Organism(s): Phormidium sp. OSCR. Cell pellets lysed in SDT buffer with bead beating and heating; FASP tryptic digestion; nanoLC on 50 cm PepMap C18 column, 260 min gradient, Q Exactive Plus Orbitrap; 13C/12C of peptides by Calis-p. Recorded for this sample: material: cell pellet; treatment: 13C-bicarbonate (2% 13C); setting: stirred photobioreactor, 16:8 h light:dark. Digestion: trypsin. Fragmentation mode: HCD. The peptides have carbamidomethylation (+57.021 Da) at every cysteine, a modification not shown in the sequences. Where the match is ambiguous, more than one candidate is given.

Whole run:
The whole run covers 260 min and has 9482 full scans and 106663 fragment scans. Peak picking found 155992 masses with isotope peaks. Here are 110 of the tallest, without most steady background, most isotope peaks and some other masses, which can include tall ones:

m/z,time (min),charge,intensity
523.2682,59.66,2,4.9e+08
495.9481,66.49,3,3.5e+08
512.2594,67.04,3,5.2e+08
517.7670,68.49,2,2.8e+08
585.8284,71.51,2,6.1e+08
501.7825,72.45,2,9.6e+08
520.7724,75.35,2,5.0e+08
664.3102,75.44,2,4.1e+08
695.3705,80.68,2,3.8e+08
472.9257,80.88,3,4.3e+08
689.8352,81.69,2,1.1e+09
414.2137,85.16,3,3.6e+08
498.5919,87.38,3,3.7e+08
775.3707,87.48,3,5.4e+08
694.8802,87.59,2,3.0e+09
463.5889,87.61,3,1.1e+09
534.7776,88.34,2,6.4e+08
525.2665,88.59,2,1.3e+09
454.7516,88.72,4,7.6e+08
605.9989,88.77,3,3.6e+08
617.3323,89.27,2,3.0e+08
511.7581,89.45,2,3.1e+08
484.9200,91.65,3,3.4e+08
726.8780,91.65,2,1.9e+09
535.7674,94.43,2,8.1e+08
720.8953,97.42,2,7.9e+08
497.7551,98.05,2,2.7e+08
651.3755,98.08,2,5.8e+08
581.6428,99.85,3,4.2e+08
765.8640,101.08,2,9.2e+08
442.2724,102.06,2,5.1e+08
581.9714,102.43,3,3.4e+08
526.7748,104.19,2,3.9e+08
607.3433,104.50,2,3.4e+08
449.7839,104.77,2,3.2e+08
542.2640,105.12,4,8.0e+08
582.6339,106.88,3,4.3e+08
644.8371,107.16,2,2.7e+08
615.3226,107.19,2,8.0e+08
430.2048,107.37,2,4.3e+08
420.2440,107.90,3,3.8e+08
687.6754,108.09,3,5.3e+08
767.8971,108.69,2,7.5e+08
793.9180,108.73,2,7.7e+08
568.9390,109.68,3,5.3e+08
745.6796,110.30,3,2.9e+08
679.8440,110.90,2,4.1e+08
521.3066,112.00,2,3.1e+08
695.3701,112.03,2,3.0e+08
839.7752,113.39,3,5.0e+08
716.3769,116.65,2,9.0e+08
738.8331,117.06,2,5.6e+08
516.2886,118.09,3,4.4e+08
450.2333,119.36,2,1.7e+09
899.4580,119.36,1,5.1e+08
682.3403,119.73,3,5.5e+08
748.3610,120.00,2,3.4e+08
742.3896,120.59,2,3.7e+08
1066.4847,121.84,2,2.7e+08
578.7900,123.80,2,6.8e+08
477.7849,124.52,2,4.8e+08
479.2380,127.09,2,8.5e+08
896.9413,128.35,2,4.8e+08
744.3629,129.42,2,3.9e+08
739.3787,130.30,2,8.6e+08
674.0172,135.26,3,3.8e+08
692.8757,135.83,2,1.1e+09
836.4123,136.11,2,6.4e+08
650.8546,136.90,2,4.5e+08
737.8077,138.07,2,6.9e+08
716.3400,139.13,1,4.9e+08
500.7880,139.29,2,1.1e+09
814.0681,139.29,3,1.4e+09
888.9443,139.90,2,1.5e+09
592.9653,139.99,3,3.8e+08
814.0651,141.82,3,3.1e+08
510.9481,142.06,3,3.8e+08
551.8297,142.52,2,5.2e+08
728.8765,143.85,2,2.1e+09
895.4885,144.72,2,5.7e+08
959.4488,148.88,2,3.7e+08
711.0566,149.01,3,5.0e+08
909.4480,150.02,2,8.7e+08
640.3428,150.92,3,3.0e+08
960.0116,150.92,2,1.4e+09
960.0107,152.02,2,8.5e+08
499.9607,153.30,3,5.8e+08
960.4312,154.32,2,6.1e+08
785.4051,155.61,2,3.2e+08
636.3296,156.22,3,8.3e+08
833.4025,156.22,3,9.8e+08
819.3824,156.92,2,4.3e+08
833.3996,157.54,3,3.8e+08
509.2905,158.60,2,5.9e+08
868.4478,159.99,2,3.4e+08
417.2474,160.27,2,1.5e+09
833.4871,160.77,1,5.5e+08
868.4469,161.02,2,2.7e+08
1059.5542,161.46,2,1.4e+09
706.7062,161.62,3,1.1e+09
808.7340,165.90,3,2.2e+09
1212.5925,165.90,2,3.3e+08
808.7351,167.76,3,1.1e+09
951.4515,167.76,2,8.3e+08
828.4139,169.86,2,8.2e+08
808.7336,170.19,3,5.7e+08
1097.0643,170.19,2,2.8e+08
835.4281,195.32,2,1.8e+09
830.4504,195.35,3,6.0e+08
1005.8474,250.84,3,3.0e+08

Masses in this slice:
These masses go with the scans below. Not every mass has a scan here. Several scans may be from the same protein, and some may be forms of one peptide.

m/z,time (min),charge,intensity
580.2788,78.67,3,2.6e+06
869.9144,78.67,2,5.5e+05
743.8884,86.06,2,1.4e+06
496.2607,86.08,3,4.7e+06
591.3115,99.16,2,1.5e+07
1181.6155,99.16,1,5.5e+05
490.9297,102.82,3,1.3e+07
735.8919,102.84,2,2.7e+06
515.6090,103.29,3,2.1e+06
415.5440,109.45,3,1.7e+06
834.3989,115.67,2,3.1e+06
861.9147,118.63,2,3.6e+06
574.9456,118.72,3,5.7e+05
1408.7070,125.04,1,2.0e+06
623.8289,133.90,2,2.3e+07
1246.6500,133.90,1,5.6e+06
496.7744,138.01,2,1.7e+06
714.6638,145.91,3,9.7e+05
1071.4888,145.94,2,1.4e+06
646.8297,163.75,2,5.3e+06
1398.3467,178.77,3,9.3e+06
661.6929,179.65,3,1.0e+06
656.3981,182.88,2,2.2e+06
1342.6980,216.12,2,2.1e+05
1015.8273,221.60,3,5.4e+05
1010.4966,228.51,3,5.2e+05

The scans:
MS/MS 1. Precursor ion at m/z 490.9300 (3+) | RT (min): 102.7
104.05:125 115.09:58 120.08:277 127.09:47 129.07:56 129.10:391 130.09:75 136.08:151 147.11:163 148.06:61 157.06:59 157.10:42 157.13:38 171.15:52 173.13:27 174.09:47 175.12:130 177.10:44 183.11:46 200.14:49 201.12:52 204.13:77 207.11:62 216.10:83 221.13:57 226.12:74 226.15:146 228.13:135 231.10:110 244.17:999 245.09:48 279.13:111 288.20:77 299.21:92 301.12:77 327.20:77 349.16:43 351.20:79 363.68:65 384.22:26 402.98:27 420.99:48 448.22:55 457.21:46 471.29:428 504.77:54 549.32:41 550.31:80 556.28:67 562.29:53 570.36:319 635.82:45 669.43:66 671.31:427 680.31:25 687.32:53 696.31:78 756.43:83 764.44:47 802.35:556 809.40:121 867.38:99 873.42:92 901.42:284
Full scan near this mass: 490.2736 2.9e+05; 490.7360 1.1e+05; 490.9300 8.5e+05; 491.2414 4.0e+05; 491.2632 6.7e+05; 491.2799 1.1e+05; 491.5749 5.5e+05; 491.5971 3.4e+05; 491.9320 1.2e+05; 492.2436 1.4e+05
Likeliest peptide: DGQRVDMVVGAVPK (confidence 99%)
Peak annotations:
147.11 y1
244.17 y2
471.29 y5
570.36 y6
669.43 y7
301.12 b3
457.21 b4
556.28 b5
671.31 b6
802.35 b7
901.42 b8
129.10 y1-18
130.09 y1-17
226.15 y2-18
129.07 internal GA
157.10 internal VG
228.13 internal VGA
327.20 internal VVGA
104.05 imm M

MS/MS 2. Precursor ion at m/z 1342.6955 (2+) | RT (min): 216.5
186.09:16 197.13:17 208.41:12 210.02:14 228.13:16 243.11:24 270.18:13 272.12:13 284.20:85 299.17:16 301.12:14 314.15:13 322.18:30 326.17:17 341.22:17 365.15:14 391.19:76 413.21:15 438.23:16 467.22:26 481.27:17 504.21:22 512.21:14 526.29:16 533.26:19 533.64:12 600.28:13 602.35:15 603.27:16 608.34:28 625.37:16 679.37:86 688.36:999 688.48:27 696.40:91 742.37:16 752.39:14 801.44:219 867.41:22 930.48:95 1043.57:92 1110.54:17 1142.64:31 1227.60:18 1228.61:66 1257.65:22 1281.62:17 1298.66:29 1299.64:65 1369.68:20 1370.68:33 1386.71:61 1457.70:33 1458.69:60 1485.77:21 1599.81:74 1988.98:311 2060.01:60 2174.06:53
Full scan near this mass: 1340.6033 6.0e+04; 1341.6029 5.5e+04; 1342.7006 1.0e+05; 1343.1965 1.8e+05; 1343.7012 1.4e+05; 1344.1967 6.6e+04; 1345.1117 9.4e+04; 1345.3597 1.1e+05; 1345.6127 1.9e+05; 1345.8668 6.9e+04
Likeliest peptide: GLIVQNAPYDKVEDVLEIPSLSER (confidence 90%)
Peak annotations:
391.19 y3
688.36 y6
801.44 y7
930.48 y8
1043.57 y9
1142.64 y10
1386.71 y12
1485.77 y13
284.20 b3
625.37 b6
696.40 b7
1369.68 y12-17
608.34 b6-17
679.37 b7-17
186.09 internal NA
228.13 internal VQ
243.11 internal QN
341.22 internal IVQ
413.21 internal VQNA
1370.68 y12-17 isotope

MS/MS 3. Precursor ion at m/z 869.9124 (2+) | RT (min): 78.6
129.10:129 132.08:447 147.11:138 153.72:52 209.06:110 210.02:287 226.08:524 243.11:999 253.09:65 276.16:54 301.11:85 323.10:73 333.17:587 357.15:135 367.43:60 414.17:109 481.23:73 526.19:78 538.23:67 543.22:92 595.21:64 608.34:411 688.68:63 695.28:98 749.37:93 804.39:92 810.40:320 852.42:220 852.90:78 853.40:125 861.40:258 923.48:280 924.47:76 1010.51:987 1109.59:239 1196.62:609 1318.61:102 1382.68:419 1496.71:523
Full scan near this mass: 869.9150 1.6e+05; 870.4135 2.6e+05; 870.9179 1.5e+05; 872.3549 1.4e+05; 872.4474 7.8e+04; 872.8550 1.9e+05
Likeliest peptide: NQNGESVSLSDFKGEK (confidence 99%)
Peak annotations:
147.11 y1
333.17 y3
608.34 y5
810.40 y7
923.48 y8
1010.51 y9
1109.59 y10
1196.62 y11
1382.68 y13
1496.71 y14
243.11 b2
357.15 b3
414.17 b4
543.22 b5
129.10 y1-18
804.39 y15-17^2
226.08 b2-17
526.19 b5-17
861.40 p-17^2
301.11 internal NGE

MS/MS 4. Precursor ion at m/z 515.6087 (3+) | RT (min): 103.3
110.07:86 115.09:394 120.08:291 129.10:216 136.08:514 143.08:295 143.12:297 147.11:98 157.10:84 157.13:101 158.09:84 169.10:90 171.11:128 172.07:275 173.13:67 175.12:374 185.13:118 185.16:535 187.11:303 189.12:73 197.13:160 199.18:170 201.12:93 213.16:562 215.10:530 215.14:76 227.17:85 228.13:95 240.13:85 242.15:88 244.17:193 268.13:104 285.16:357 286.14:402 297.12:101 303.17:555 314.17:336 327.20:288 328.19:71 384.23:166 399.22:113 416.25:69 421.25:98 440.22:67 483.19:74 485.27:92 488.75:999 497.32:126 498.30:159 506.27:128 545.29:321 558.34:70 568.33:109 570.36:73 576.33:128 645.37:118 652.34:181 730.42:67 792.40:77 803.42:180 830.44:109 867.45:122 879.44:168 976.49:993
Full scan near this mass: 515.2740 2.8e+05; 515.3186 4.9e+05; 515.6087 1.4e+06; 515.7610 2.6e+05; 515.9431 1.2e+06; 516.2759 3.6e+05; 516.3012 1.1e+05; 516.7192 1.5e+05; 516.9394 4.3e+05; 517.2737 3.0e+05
Likeliest peptide: AAVDVLPSTDKLCR (confidence 99%)
Peak annotations:
175.12 y1
576.33 y4
792.40 y6
879.44 y7
440.22 y7^2
976.49 y8
488.75 y8^2
545.29 y9^2
652.34 y11^2
143.08 b2
242.15 b3
158.09 y1-17
115.09 a2
286.14 internal AVD
314.17 internal VDV
328.19 internal DVL
399.22 internal LPST

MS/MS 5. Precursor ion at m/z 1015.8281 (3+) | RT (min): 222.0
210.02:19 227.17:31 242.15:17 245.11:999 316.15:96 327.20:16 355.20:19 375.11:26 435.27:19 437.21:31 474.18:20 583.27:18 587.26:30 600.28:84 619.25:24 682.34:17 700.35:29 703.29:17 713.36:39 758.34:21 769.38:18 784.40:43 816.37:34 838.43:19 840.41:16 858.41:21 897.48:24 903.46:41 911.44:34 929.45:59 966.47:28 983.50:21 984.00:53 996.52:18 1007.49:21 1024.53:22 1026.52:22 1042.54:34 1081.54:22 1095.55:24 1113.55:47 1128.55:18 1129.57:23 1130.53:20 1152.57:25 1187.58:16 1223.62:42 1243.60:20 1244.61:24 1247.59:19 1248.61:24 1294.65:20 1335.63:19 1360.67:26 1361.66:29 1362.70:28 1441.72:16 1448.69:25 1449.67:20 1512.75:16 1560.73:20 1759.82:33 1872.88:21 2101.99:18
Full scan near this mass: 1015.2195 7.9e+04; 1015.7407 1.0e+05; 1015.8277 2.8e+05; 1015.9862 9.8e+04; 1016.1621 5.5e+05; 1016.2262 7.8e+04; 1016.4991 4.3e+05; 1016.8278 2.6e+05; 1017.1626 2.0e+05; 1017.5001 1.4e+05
Likeliest peptide: LISDGDVSAAISCAFAGTNIHALM[Oxidation]GIGAAPE (confidence 85%)
Peak annotations:
245.11 y2
316.15 y3
227.17 b2
700.35 b7
858.41 b9
929.45 b10
1042.54 b11
1129.57 b12
583.27 b6-18
682.34 b7-18
769.38 b8-18
840.41 b9-18
911.44 b10-18
1024.53 b11-18
1560.73 b16-18
242.15 internal IGA
375.11 internal SDGD
435.27 internal IHAL

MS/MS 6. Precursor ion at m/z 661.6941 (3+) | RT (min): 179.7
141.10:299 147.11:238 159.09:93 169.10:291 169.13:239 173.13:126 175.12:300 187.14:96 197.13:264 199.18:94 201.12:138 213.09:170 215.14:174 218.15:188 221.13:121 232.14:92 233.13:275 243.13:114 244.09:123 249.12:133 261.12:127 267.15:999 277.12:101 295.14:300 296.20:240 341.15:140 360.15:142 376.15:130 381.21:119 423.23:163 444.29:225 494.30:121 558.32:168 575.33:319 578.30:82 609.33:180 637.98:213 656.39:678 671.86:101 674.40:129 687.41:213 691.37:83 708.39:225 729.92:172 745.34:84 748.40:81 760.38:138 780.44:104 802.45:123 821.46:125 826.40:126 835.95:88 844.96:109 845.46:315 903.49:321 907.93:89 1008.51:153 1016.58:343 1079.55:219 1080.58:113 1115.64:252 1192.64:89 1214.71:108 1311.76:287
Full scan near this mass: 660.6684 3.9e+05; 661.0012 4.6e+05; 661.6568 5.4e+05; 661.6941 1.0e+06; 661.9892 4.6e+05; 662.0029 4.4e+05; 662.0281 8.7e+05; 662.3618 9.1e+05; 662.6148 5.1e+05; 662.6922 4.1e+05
Likeliest peptide: FFETFPVVLTDKDGIVR (confidence 99%)
Peak annotations:
175.12 y1
444.29 y4
687.41 y6
802.45 y7
903.49 y8
1016.58 y9
1115.64 y10
558.32 y10^2
1214.71 y11
1311.76 y12
656.39 y12^2
729.92 y13^2
780.44 y14^2
844.96 y15^2
295.14 b2
1080.58 b9
835.95 y15-18^2
267.15 a2
169.13 internal PV-28
187.14 internal LT-28
197.13 internal PV
215.14 internal LT
221.13 internal TF-28
249.12 internal TF
277.12 internal FE
296.20 internal PVV

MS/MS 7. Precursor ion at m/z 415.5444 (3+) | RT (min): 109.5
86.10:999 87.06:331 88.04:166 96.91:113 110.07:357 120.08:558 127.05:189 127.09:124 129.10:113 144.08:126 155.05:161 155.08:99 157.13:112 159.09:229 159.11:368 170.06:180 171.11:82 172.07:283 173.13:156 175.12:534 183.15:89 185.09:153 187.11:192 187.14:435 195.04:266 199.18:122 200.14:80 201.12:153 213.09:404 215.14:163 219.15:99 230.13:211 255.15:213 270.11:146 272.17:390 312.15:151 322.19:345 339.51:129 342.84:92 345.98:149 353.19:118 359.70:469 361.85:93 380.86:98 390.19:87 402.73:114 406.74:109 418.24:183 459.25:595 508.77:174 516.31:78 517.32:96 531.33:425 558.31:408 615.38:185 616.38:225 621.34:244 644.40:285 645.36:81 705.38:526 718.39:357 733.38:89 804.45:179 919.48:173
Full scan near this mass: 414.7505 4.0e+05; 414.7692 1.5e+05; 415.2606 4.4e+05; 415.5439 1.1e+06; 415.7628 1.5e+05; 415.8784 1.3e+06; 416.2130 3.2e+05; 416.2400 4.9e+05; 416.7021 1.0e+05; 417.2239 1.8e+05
Likeliest peptide: NGGPDVFVHFR (confidence 99%)
Peak annotations:
175.12 y1
322.19 y2
459.25 y3
230.13 y3^2
558.31 y4
705.38 y5
353.19 y5^2
804.45 y6
402.73 y6^2
919.48 y7
508.77 y8^2
339.51 y8^3
172.07 b2
155.05 b2-17
87.06 a1
144.08 a2
270.11 internal GPD
312.15 internal PDV
88.04 imm D
110.07 imm H
120.08 imm F

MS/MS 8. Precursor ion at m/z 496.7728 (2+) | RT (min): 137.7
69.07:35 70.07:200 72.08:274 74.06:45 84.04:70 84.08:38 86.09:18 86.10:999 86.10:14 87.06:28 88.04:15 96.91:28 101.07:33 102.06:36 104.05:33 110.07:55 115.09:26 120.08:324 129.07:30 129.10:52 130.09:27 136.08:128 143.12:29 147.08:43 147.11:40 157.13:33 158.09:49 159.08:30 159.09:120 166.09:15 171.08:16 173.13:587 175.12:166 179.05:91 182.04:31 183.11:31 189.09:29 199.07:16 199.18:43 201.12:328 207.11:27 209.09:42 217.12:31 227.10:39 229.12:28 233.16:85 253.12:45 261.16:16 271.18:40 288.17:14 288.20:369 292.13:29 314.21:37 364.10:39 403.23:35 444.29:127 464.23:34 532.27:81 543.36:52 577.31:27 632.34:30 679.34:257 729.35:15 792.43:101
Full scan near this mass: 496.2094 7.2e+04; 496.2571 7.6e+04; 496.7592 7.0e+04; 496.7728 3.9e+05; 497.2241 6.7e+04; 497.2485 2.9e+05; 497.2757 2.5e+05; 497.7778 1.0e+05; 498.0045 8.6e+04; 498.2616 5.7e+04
Likeliest peptide: SLIFEDIR (confidence 99%)
Peak annotations:
175.12 y1
288.20 y2
403.23 y3
532.27 y4
679.34 y5
792.43 y6
201.12 b2
314.21 b3
158.09 y1-17
271.18 y2-17
183.11 b2-18
173.13 a2
229.12 internal DI
233.16 internal IF-28
261.16 internal IF
84.04 imm E-18
86.10 imm L/I
88.04 imm D
102.06 imm E
120.08 imm F

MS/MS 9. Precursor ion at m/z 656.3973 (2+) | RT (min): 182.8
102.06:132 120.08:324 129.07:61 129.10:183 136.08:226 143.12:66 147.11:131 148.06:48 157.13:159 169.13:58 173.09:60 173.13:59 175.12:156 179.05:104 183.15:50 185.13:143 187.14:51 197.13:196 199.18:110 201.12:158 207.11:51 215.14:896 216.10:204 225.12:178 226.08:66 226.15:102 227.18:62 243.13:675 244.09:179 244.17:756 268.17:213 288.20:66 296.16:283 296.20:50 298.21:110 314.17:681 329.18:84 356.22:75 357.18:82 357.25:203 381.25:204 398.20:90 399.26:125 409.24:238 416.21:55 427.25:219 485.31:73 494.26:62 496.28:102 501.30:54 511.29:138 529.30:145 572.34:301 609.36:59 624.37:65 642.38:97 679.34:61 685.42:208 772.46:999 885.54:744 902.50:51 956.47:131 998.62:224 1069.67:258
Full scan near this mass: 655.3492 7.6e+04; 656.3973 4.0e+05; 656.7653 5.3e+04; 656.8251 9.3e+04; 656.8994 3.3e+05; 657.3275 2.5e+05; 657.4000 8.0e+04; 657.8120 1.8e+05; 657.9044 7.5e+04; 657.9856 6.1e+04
Likeliest peptide: ELALLSLSQLPK (confidence 99%)
Peak annotations:
147.11 y1
244.17 y2
357.25 y3
485.31 y4
572.34 y5
685.42 y6
772.46 y7
885.54 y8
998.62 y9
243.13 b2
314.17 b3
427.25 b4
129.10 y1-18
226.15 y2-18
225.12 b2-18
296.16 b3-18
409.24 b4-18
609.36 b6-18
102.06 a1
215.14 a2
399.26 a4
157.13 internal LA-28
173.13 internal LS-28
185.13 internal LA
199.18 internal LL-28
201.12 internal LS
216.10 internal SQ
227.18 internal LL
298.21 internal LAL
329.18 internal LSQ
416.21 internal SLSQ

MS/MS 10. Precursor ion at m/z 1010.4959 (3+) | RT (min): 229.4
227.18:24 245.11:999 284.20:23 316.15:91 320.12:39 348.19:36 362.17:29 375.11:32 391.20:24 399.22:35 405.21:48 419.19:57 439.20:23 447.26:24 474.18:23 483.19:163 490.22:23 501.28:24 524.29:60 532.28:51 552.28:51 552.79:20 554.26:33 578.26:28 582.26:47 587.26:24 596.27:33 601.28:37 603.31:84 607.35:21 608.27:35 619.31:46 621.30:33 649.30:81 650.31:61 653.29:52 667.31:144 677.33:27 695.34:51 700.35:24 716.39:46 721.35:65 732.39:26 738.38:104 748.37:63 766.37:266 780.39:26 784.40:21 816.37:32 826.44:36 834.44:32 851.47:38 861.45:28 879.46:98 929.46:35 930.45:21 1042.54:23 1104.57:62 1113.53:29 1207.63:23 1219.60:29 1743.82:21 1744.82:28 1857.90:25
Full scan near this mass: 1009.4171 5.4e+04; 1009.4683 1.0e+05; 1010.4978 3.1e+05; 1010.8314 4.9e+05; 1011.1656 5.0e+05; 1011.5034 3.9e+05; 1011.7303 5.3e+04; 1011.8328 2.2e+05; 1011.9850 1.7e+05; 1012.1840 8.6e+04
Compared with scan 5, the neutral mass is about 16.00 Da lighter. Shared peaks include scan 5's b2, b7, b10, b11, y2 and y3.
Likeliest peptide: LISDGDVSAAISCAFAGTNIHALMGIGAAPE (confidence 60%)
Peak annotations:
245.11 y2
316.15 y3
227.18 b2
601.28 b6
700.35 b7
929.46 b10
1042.54 b11
1113.53 y23-17^2
375.11 internal SDGD

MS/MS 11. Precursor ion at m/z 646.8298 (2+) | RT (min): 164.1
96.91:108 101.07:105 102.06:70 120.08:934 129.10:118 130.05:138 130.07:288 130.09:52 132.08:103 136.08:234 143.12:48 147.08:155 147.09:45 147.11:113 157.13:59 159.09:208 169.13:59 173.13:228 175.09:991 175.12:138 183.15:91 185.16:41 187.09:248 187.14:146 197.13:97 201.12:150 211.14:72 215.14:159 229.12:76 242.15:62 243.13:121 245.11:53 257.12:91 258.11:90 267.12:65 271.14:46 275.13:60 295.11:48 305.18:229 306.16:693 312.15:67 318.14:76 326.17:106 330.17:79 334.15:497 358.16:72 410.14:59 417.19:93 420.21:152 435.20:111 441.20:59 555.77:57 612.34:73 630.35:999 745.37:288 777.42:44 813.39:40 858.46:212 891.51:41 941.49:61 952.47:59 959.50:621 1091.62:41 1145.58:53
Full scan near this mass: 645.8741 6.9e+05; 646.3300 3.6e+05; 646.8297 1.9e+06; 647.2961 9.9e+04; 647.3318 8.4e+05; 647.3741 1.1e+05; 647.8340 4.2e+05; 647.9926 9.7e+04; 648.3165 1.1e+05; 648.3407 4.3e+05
Likeliest peptide: FWTLDPIDGTK (confidence 99%)
Peak annotations:
147.11 y1
305.18 y3
420.21 y4
630.35 y6
745.37 y7
858.46 y8
959.50 y9
1145.58 y10
334.15 b2
435.20 b3
129.10 y1-18
130.09 y1-17
612.34 y6-18
941.49 y9-18
417.19 b3-18
306.16 a2
183.15 internal PI-28
187.14 internal TL-28
197.13 internal TL-18
201.12 internal LD-28
211.14 internal PI
215.14 internal TL
229.12 internal LD
312.15 internal TLD-18
326.17 internal LDP
330.17 internal TLD
441.20 internal DPID
120.08 imm F
159.09 imm W

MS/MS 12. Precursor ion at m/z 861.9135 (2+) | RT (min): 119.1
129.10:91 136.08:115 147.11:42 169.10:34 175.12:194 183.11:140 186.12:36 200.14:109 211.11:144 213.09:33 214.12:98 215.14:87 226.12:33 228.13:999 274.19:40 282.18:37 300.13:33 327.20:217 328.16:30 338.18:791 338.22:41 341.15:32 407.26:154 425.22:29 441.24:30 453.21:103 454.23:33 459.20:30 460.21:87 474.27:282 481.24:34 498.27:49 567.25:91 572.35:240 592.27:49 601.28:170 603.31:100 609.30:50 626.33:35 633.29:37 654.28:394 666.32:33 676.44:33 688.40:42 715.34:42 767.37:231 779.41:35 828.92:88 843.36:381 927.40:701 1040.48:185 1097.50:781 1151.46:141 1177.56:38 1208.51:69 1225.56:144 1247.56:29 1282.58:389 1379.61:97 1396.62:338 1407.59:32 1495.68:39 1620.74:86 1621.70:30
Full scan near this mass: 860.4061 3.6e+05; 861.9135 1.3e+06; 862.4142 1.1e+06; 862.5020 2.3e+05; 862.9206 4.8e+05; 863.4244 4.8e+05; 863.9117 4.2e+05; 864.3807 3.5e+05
Likeliest peptide: LNVNGQGICLSNDYR (confidence 99%)
Peak annotations:
175.12 y1
338.18 y2
453.21 y3
567.25 y4
654.28 y5
767.37 y6
927.40 y7
1040.48 y8
1097.50 y9
1225.56 y10
1282.58 y11
1396.62 y12
1495.68 y13
228.13 b2
327.20 b3
441.24 b4
498.27 b5
626.33 b6
633.29 y11-17^2
1379.61 y12-17
211.11 b2-17
481.24 b5-17
609.30 b6-17
666.32 b7-17
779.41 b8-17
200.14 a2
186.12 internal NV-28
214.12 internal NV
300.13 internal NGQ
328.16 internal NVN
136.08 imm Y

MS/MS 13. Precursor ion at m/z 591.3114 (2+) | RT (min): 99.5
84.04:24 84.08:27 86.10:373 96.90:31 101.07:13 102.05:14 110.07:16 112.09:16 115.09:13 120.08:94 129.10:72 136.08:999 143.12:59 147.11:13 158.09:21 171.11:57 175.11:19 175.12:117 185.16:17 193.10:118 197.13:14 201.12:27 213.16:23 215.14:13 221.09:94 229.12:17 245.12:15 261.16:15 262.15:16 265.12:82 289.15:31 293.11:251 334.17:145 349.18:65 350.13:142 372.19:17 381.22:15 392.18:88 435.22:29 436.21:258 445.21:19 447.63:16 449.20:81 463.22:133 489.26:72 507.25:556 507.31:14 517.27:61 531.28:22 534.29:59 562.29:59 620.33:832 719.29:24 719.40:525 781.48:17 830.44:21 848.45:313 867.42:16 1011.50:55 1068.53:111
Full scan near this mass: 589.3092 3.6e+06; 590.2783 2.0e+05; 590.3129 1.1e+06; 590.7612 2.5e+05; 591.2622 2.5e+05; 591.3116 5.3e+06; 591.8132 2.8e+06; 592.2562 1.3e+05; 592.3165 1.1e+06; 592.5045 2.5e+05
Likeliest peptide: LGYEVIASSSR (confidence 99%)
Peak annotations:
175.12 y1
262.15 y2
349.18 y3
436.21 y4
507.25 y5
620.33 y6
719.40 y7
848.45 y8
1011.50 y9
1068.53 y10
171.11 b2
334.17 b3
463.22 b4
562.29 b5
158.09 y1-17
245.12 y2-17
830.44 y8-18
445.21 b4-18
143.12 a2
435.22 a4
534.29 a5
185.16 internal VI-28
193.10 internal GY-28
201.12 internal EV-28
213.16 internal VI
221.09 internal GY
229.12 internal EV
265.12 internal YE-28
293.11 internal YE
350.13 internal GYE
392.18 internal YEV
449.20 internal GYEV
84.04 imm E-18
86.10 imm L/I
102.05 imm E
112.09 imm R-17
136.08 imm Y

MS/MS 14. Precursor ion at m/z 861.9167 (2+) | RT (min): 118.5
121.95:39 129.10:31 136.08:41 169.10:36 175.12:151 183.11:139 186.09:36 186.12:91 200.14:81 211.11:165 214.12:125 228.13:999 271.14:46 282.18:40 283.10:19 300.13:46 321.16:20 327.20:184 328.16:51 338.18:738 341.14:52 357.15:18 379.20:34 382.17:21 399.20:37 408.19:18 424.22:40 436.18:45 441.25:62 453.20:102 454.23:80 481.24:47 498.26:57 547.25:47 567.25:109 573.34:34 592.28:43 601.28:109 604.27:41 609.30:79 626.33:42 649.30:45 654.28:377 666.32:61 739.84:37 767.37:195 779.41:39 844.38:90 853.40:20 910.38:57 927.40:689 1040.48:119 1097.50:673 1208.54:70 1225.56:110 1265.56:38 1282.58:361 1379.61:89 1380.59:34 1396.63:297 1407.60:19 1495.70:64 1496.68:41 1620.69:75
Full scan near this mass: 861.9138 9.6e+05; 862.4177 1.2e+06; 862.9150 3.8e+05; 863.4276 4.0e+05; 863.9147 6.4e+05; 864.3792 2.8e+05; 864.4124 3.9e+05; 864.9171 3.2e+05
The same precursor as scan 12. Shared peaks include scan 12's y6, y7, y8, y9, y10, y11, y12 and y13.
Likeliest peptide: LNVNGQGICLSNDYR (confidence 99%)
Peak annotations:
175.12 y1
338.18 y2
453.20 y3
567.25 y4
654.28 y5
767.37 y6
927.40 y7
1040.48 y8
1097.50 y9
1225.56 y10
1282.58 y11
1396.63 y12
1495.70 y13
228.13 b2
327.20 b3
441.25 b4
498.26 b5
626.33 b6
321.16 y2-17
436.18 y3-17
910.38 y7-17
1208.54 y10-17
604.27 y10-18^2
1265.56 y11-17
1379.61 y12-17
739.84 y13-17^2
211.11 b2-17
424.22 b4-17
481.24 b5-17
609.30 b6-17
666.32 b7-17
779.41 b8-17
200.14 a2
853.40 p-17^2
186.09 internal GQ
186.12 internal NV-28
214.12 internal NV
271.14 internal VNG
300.13 internal NGQ
328.16 internal NVN
357.15 internal NGQG
399.20 internal VNGQ
136.08 imm Y

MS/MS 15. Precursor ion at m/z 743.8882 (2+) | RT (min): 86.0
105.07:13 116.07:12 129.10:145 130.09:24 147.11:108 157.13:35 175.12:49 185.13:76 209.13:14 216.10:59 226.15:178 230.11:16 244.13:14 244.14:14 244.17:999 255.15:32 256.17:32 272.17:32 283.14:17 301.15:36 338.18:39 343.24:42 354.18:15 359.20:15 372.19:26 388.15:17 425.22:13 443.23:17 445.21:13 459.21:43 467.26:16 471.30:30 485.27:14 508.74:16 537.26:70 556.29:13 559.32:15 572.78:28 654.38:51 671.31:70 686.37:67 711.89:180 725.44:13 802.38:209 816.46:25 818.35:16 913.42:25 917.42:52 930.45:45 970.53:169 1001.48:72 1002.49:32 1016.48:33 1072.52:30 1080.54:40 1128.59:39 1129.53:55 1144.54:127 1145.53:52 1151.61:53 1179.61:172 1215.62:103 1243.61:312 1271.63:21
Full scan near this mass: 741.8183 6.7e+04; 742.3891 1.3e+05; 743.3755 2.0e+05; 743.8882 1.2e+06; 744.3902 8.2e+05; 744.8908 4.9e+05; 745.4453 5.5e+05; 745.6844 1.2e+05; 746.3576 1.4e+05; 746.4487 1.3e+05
Relative to scan 1, this peptide measures about 15.99 Da heavier. Recurring here: scan 1's b5, b6, y1, y2 and y5. Moved by the same mass: that scan's b7 to 818.35, b8 to 917.42.
Likeliest peptide: DGQRVDM[Oxidation]VVGAVPK (confidence 99%)
Peak annotations:
147.11 y1
244.17 y2
343.24 y3
471.30 y5
816.46 y8
686.37 y13^2
556.29 b5
671.31 b6
818.35 b7
917.42 b8
459.21 b8^2
1016.48 b9
508.74 b9^2
537.26 b10^2
1144.54 b11
572.78 b11^2
1243.61 b12
129.10 y1-18
130.09 y1-17
226.15 y2-18
654.38 y13-64^2
1080.54 b11-64
1179.61 b12-64
1215.62 a12
711.89 p-64^2
256.17 internal VVG

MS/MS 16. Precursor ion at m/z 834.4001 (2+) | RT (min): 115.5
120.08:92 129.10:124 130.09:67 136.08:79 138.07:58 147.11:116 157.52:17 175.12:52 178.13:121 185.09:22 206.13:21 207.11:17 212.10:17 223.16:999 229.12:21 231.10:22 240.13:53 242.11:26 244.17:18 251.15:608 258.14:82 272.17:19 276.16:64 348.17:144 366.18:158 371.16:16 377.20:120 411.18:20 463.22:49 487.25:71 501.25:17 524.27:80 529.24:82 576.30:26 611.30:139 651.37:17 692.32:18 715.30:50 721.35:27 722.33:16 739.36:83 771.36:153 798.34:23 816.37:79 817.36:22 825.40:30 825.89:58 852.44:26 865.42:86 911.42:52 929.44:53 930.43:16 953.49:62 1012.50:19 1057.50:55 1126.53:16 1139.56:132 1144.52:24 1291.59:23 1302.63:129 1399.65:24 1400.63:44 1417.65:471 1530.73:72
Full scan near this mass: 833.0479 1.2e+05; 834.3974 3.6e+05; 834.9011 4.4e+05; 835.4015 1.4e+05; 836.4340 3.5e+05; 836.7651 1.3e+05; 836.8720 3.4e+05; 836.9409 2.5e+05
Likeliest peptide: unidentified

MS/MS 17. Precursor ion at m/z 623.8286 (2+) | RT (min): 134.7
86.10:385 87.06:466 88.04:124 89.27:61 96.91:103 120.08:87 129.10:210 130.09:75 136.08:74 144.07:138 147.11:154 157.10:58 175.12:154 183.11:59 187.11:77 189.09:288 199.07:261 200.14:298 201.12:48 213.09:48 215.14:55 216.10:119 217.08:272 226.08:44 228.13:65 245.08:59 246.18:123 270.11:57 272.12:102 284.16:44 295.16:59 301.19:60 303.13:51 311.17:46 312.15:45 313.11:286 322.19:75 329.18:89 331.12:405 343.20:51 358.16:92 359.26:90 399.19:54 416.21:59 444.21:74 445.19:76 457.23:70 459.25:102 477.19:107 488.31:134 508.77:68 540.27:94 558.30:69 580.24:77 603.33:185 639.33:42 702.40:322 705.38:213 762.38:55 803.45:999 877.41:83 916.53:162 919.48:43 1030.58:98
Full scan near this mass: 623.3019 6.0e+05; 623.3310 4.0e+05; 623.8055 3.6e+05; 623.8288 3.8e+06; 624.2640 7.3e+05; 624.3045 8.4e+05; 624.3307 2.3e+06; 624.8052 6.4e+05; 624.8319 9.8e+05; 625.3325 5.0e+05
Likeliest peptide: DTNITVDELVK (confidence 99%)
Peak annotations:
147.11 y1
246.18 y2
359.26 y3
488.31 y4
603.33 y5
702.40 y6
803.45 y7
916.53 y8
1030.58 y9
217.08 b2
331.12 b3
444.21 b4
129.10 y1-18
130.09 y1-17
199.07 b2-18
313.11 b3-18
88.04 a1
189.09 a2
303.13 a3
416.21 a4
183.11 internal TV-18
200.14 internal NI-28
201.12 internal TV
215.14 internal IT
216.10 internal TN
228.13 internal NI
245.08 internal DE
311.17 internal TNI-18
329.18 internal TNI
358.16 internal DEL
445.19 internal TVDE
457.23 internal VDEL
86.10 imm L/I
87.06 imm N

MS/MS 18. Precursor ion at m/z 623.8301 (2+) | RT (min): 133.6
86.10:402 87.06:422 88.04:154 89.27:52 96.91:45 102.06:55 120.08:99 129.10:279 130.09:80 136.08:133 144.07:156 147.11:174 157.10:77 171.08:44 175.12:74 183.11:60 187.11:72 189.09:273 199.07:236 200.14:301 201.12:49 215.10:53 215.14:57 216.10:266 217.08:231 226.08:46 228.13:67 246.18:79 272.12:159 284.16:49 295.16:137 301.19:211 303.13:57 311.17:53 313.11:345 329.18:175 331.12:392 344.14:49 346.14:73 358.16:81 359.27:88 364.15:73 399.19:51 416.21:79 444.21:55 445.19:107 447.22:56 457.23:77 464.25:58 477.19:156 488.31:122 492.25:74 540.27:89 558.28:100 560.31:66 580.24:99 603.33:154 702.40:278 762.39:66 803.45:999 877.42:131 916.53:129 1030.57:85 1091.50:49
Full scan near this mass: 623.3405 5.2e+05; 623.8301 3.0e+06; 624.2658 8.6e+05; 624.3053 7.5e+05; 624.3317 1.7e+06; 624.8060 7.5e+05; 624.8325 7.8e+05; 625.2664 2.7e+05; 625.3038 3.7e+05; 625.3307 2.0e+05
Same precursor as scan 17. The peaks in common include scan 17's y2, y3, y4, y5, y6, y7, y8 and y9.
Likeliest peptide: DTNITVDELVK (confidence 99%)
Peak annotations:
147.11 y1
246.18 y2
359.27 y3
488.31 y4
603.33 y5
702.40 y6
803.45 y7
916.53 y8
1030.57 y9
217.08 b2
331.12 b3
444.21 b4
129.10 y1-18
130.09 y1-17
199.07 b2-18
313.11 b3-18
88.04 a1
189.09 a2
303.13 a3
416.21 a4
183.11 internal TV-18
187.11 internal VD-28
200.14 internal NI-28
201.12 internal TV
215.10 internal VD
215.14 internal IT
216.10 internal TN
228.13 internal NI
311.17 internal TNI-18
329.18 internal TNI
344.14 internal VDE
358.16 internal DEL
445.19 internal TVDE
457.23 internal VDEL
86.10 imm L/I
87.06 imm N
102.06 imm E

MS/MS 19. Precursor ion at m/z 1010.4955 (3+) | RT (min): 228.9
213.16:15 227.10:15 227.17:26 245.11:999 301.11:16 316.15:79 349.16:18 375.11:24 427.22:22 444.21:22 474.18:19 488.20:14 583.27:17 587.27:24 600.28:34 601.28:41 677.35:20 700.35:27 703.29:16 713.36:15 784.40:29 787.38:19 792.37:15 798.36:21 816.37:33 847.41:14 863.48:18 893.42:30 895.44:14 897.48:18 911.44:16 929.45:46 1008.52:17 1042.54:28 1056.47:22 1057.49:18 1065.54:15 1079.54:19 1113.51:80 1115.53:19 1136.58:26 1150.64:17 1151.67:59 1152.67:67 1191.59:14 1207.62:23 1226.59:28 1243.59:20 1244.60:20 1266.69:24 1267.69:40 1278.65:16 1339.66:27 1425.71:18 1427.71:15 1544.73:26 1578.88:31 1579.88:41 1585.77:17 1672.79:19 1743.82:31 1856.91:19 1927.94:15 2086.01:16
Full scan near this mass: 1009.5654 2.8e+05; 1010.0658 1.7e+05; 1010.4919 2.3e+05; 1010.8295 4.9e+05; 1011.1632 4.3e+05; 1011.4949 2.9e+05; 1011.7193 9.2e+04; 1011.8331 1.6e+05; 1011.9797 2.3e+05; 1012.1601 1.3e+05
Compared with scan 5, the neutral mass is about 16.00 Da lighter. Shared peaks include scan 5's b2, b7, b10, b11, y2 and y3.
Likeliest peptide: LISDGDVSAAISCAFAGTNIHALMGIGAAPE (confidence 90%)
Peak annotations:
245.11 y2
316.15 y3
444.21 y5
227.17 b2
601.28 b6
700.35 b7
787.38 b8
929.45 b10
1042.54 b11
227.10 y2-18
583.27 b6-18
911.44 b10-18
375.11 internal SDGD

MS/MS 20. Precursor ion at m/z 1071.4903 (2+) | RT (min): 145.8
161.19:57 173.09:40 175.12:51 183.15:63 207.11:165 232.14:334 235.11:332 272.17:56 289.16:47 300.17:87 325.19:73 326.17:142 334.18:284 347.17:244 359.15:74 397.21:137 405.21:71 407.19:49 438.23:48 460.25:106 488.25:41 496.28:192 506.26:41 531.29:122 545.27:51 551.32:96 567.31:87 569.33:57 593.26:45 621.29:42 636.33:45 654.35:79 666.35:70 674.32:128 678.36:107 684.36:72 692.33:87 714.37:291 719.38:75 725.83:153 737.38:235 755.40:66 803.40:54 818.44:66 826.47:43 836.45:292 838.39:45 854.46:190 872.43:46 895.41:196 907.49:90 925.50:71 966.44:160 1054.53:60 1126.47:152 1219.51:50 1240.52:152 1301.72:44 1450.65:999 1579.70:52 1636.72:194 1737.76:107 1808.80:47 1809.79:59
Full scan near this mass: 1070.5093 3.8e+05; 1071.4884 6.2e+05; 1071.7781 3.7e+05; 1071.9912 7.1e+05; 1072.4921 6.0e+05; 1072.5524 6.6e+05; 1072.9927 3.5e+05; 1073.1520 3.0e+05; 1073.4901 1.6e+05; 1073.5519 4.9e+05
Likeliest peptide: AYVATGEPLNCAGCFAIDGR (confidence 99%)
Peak annotations:
175.12 y1
232.14 y2
347.17 y3
460.25 y4
531.29 y5
678.36 y6
838.39 y7
895.41 y8
966.44 y9
1126.47 y10
1240.52 y11
1450.65 y13
725.83 y13^2
1579.70 y14
1636.72 y15
1737.76 y16
1808.80 y17
235.11 b2
334.18 b3
405.21 b4
506.26 b5
692.33 b7
488.25 b5-18
545.27 b6-18
674.32 b7-18
207.11 a2
173.09 internal AT
325.19 internal PLN
359.15 internal ATGE
397.21 internal GEPL

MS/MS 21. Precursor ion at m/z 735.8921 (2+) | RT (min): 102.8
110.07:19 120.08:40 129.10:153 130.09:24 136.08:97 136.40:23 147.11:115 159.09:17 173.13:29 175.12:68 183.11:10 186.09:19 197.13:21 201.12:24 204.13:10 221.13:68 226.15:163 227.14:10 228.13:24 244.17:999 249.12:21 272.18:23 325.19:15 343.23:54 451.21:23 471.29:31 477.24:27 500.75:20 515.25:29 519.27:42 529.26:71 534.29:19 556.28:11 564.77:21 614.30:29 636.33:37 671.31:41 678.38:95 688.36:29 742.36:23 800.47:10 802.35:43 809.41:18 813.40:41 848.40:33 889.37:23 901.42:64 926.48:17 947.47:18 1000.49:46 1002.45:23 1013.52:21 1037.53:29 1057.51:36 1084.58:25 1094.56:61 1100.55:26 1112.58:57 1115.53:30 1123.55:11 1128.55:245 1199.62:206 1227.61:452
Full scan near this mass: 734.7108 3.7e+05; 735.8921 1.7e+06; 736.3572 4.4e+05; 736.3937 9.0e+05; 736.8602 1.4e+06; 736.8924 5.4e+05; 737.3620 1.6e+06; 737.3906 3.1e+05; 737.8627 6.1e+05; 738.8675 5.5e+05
Same neutral mass as scan 1, in a different charge state and at about the same time. Recurring here: that scan's b5, b6, b7, b8, y1, y2 and y5.
Likeliest peptide: DGQRVDMVVGAVPK (confidence 99%)
Peak annotations:
147.11 y1
244.17 y2
343.23 y3
471.29 y5
800.47 y8
678.38 y13^2
556.28 b5
671.31 b6
802.35 b7
901.42 b8
451.21 b8^2
1000.49 b9
500.75 b9^2
1057.51 b10
529.26 b10^2
1128.55 b11
564.77 b11^2
1227.61 b12
129.10 y1-18
130.09 y1-17
226.15 y2-18
227.14 y2-17
1100.55 a11
1199.62 a12
186.09 internal GQ
197.13 internal VP
228.13 internal VGA
325.19 internal GAVP

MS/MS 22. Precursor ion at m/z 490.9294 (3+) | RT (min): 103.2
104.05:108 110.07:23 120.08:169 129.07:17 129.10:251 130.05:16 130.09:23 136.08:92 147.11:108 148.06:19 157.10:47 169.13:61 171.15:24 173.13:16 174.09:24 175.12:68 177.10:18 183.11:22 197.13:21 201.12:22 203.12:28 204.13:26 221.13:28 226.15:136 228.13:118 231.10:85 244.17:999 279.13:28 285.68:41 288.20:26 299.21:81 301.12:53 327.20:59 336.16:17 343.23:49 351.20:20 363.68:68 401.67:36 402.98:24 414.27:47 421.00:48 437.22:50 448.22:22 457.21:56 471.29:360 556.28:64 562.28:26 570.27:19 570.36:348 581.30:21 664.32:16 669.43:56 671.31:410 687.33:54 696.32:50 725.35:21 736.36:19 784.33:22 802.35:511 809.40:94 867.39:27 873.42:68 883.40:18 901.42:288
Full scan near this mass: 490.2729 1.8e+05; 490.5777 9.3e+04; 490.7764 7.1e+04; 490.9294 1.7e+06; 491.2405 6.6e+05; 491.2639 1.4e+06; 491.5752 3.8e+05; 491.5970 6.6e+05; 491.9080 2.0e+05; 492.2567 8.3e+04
Same precursor as scan 1. The peaks in common include scan 1's b6, b7, b8, y1, y2, y5, y6 and y7.
Likeliest peptide: DGQRVDMVVGAVPK (confidence 99%)
Peak annotations:
147.11 y1
244.17 y2
343.23 y3
414.27 y4
471.29 y5
570.36 y6
285.68 y6^2
669.43 y7
301.12 b3
457.21 b4
556.28 b5
671.31 b6
336.16 b6^2
802.35 b7
401.67 b7^2
901.42 b8
129.10 y1-18
130.09 y1-17
226.15 y2-18
883.40 b8-18
873.42 a8
129.07 internal GA
157.10 internal VG
169.13 internal VP-28
197.13 internal VP
228.13 internal VGA
327.20 internal VVGA
104.05 imm M

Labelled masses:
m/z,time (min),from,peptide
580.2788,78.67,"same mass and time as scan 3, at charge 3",NQNGESVSLSDFKGEK
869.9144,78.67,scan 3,NQNGESVSLSDFKGEK
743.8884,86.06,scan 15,DGQRVDM[Oxidation]VVGAVPK
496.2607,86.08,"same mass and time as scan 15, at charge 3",DGQRVDM[Oxidation]VVGAVPK
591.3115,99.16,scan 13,LGYEVIASSSR
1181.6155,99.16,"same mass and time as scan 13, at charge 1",LGYEVIASSSR
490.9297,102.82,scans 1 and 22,DGQRVDMVVGAVPK
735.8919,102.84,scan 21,DGQRVDMVVGAVPK
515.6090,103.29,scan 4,AAVDVLPSTDKLCR
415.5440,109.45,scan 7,NGGPDVFVHFR
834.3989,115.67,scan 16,no label
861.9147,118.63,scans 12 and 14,LNVNGQGICLSNDYR
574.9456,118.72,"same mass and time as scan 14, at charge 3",LNVNGQGICLSNDYR
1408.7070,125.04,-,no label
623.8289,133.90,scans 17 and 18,DTNITVDELVK
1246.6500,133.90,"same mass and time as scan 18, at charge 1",DTNITVDELVK
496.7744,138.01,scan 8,SLIFEDIR
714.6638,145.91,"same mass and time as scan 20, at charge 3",AYVATGEPLNCAGCFAIDGR
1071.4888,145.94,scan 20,AYVATGEPLNCAGCFAIDGR
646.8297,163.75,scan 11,FWTLDPIDGTK
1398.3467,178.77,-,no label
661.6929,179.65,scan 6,FFETFPVVLTDKDGIVR
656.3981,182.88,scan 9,ELALLSLSQLPK
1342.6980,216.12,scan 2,GLIVQNAPYDKVEDVLEIPSLSER
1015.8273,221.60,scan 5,LISDGDVSAAISCAFAGTNIHALM[Oxidation]GIGAAPE
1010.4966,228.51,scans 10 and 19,LISDGDVSAAISCAFAGTNIHALMGIGAAPE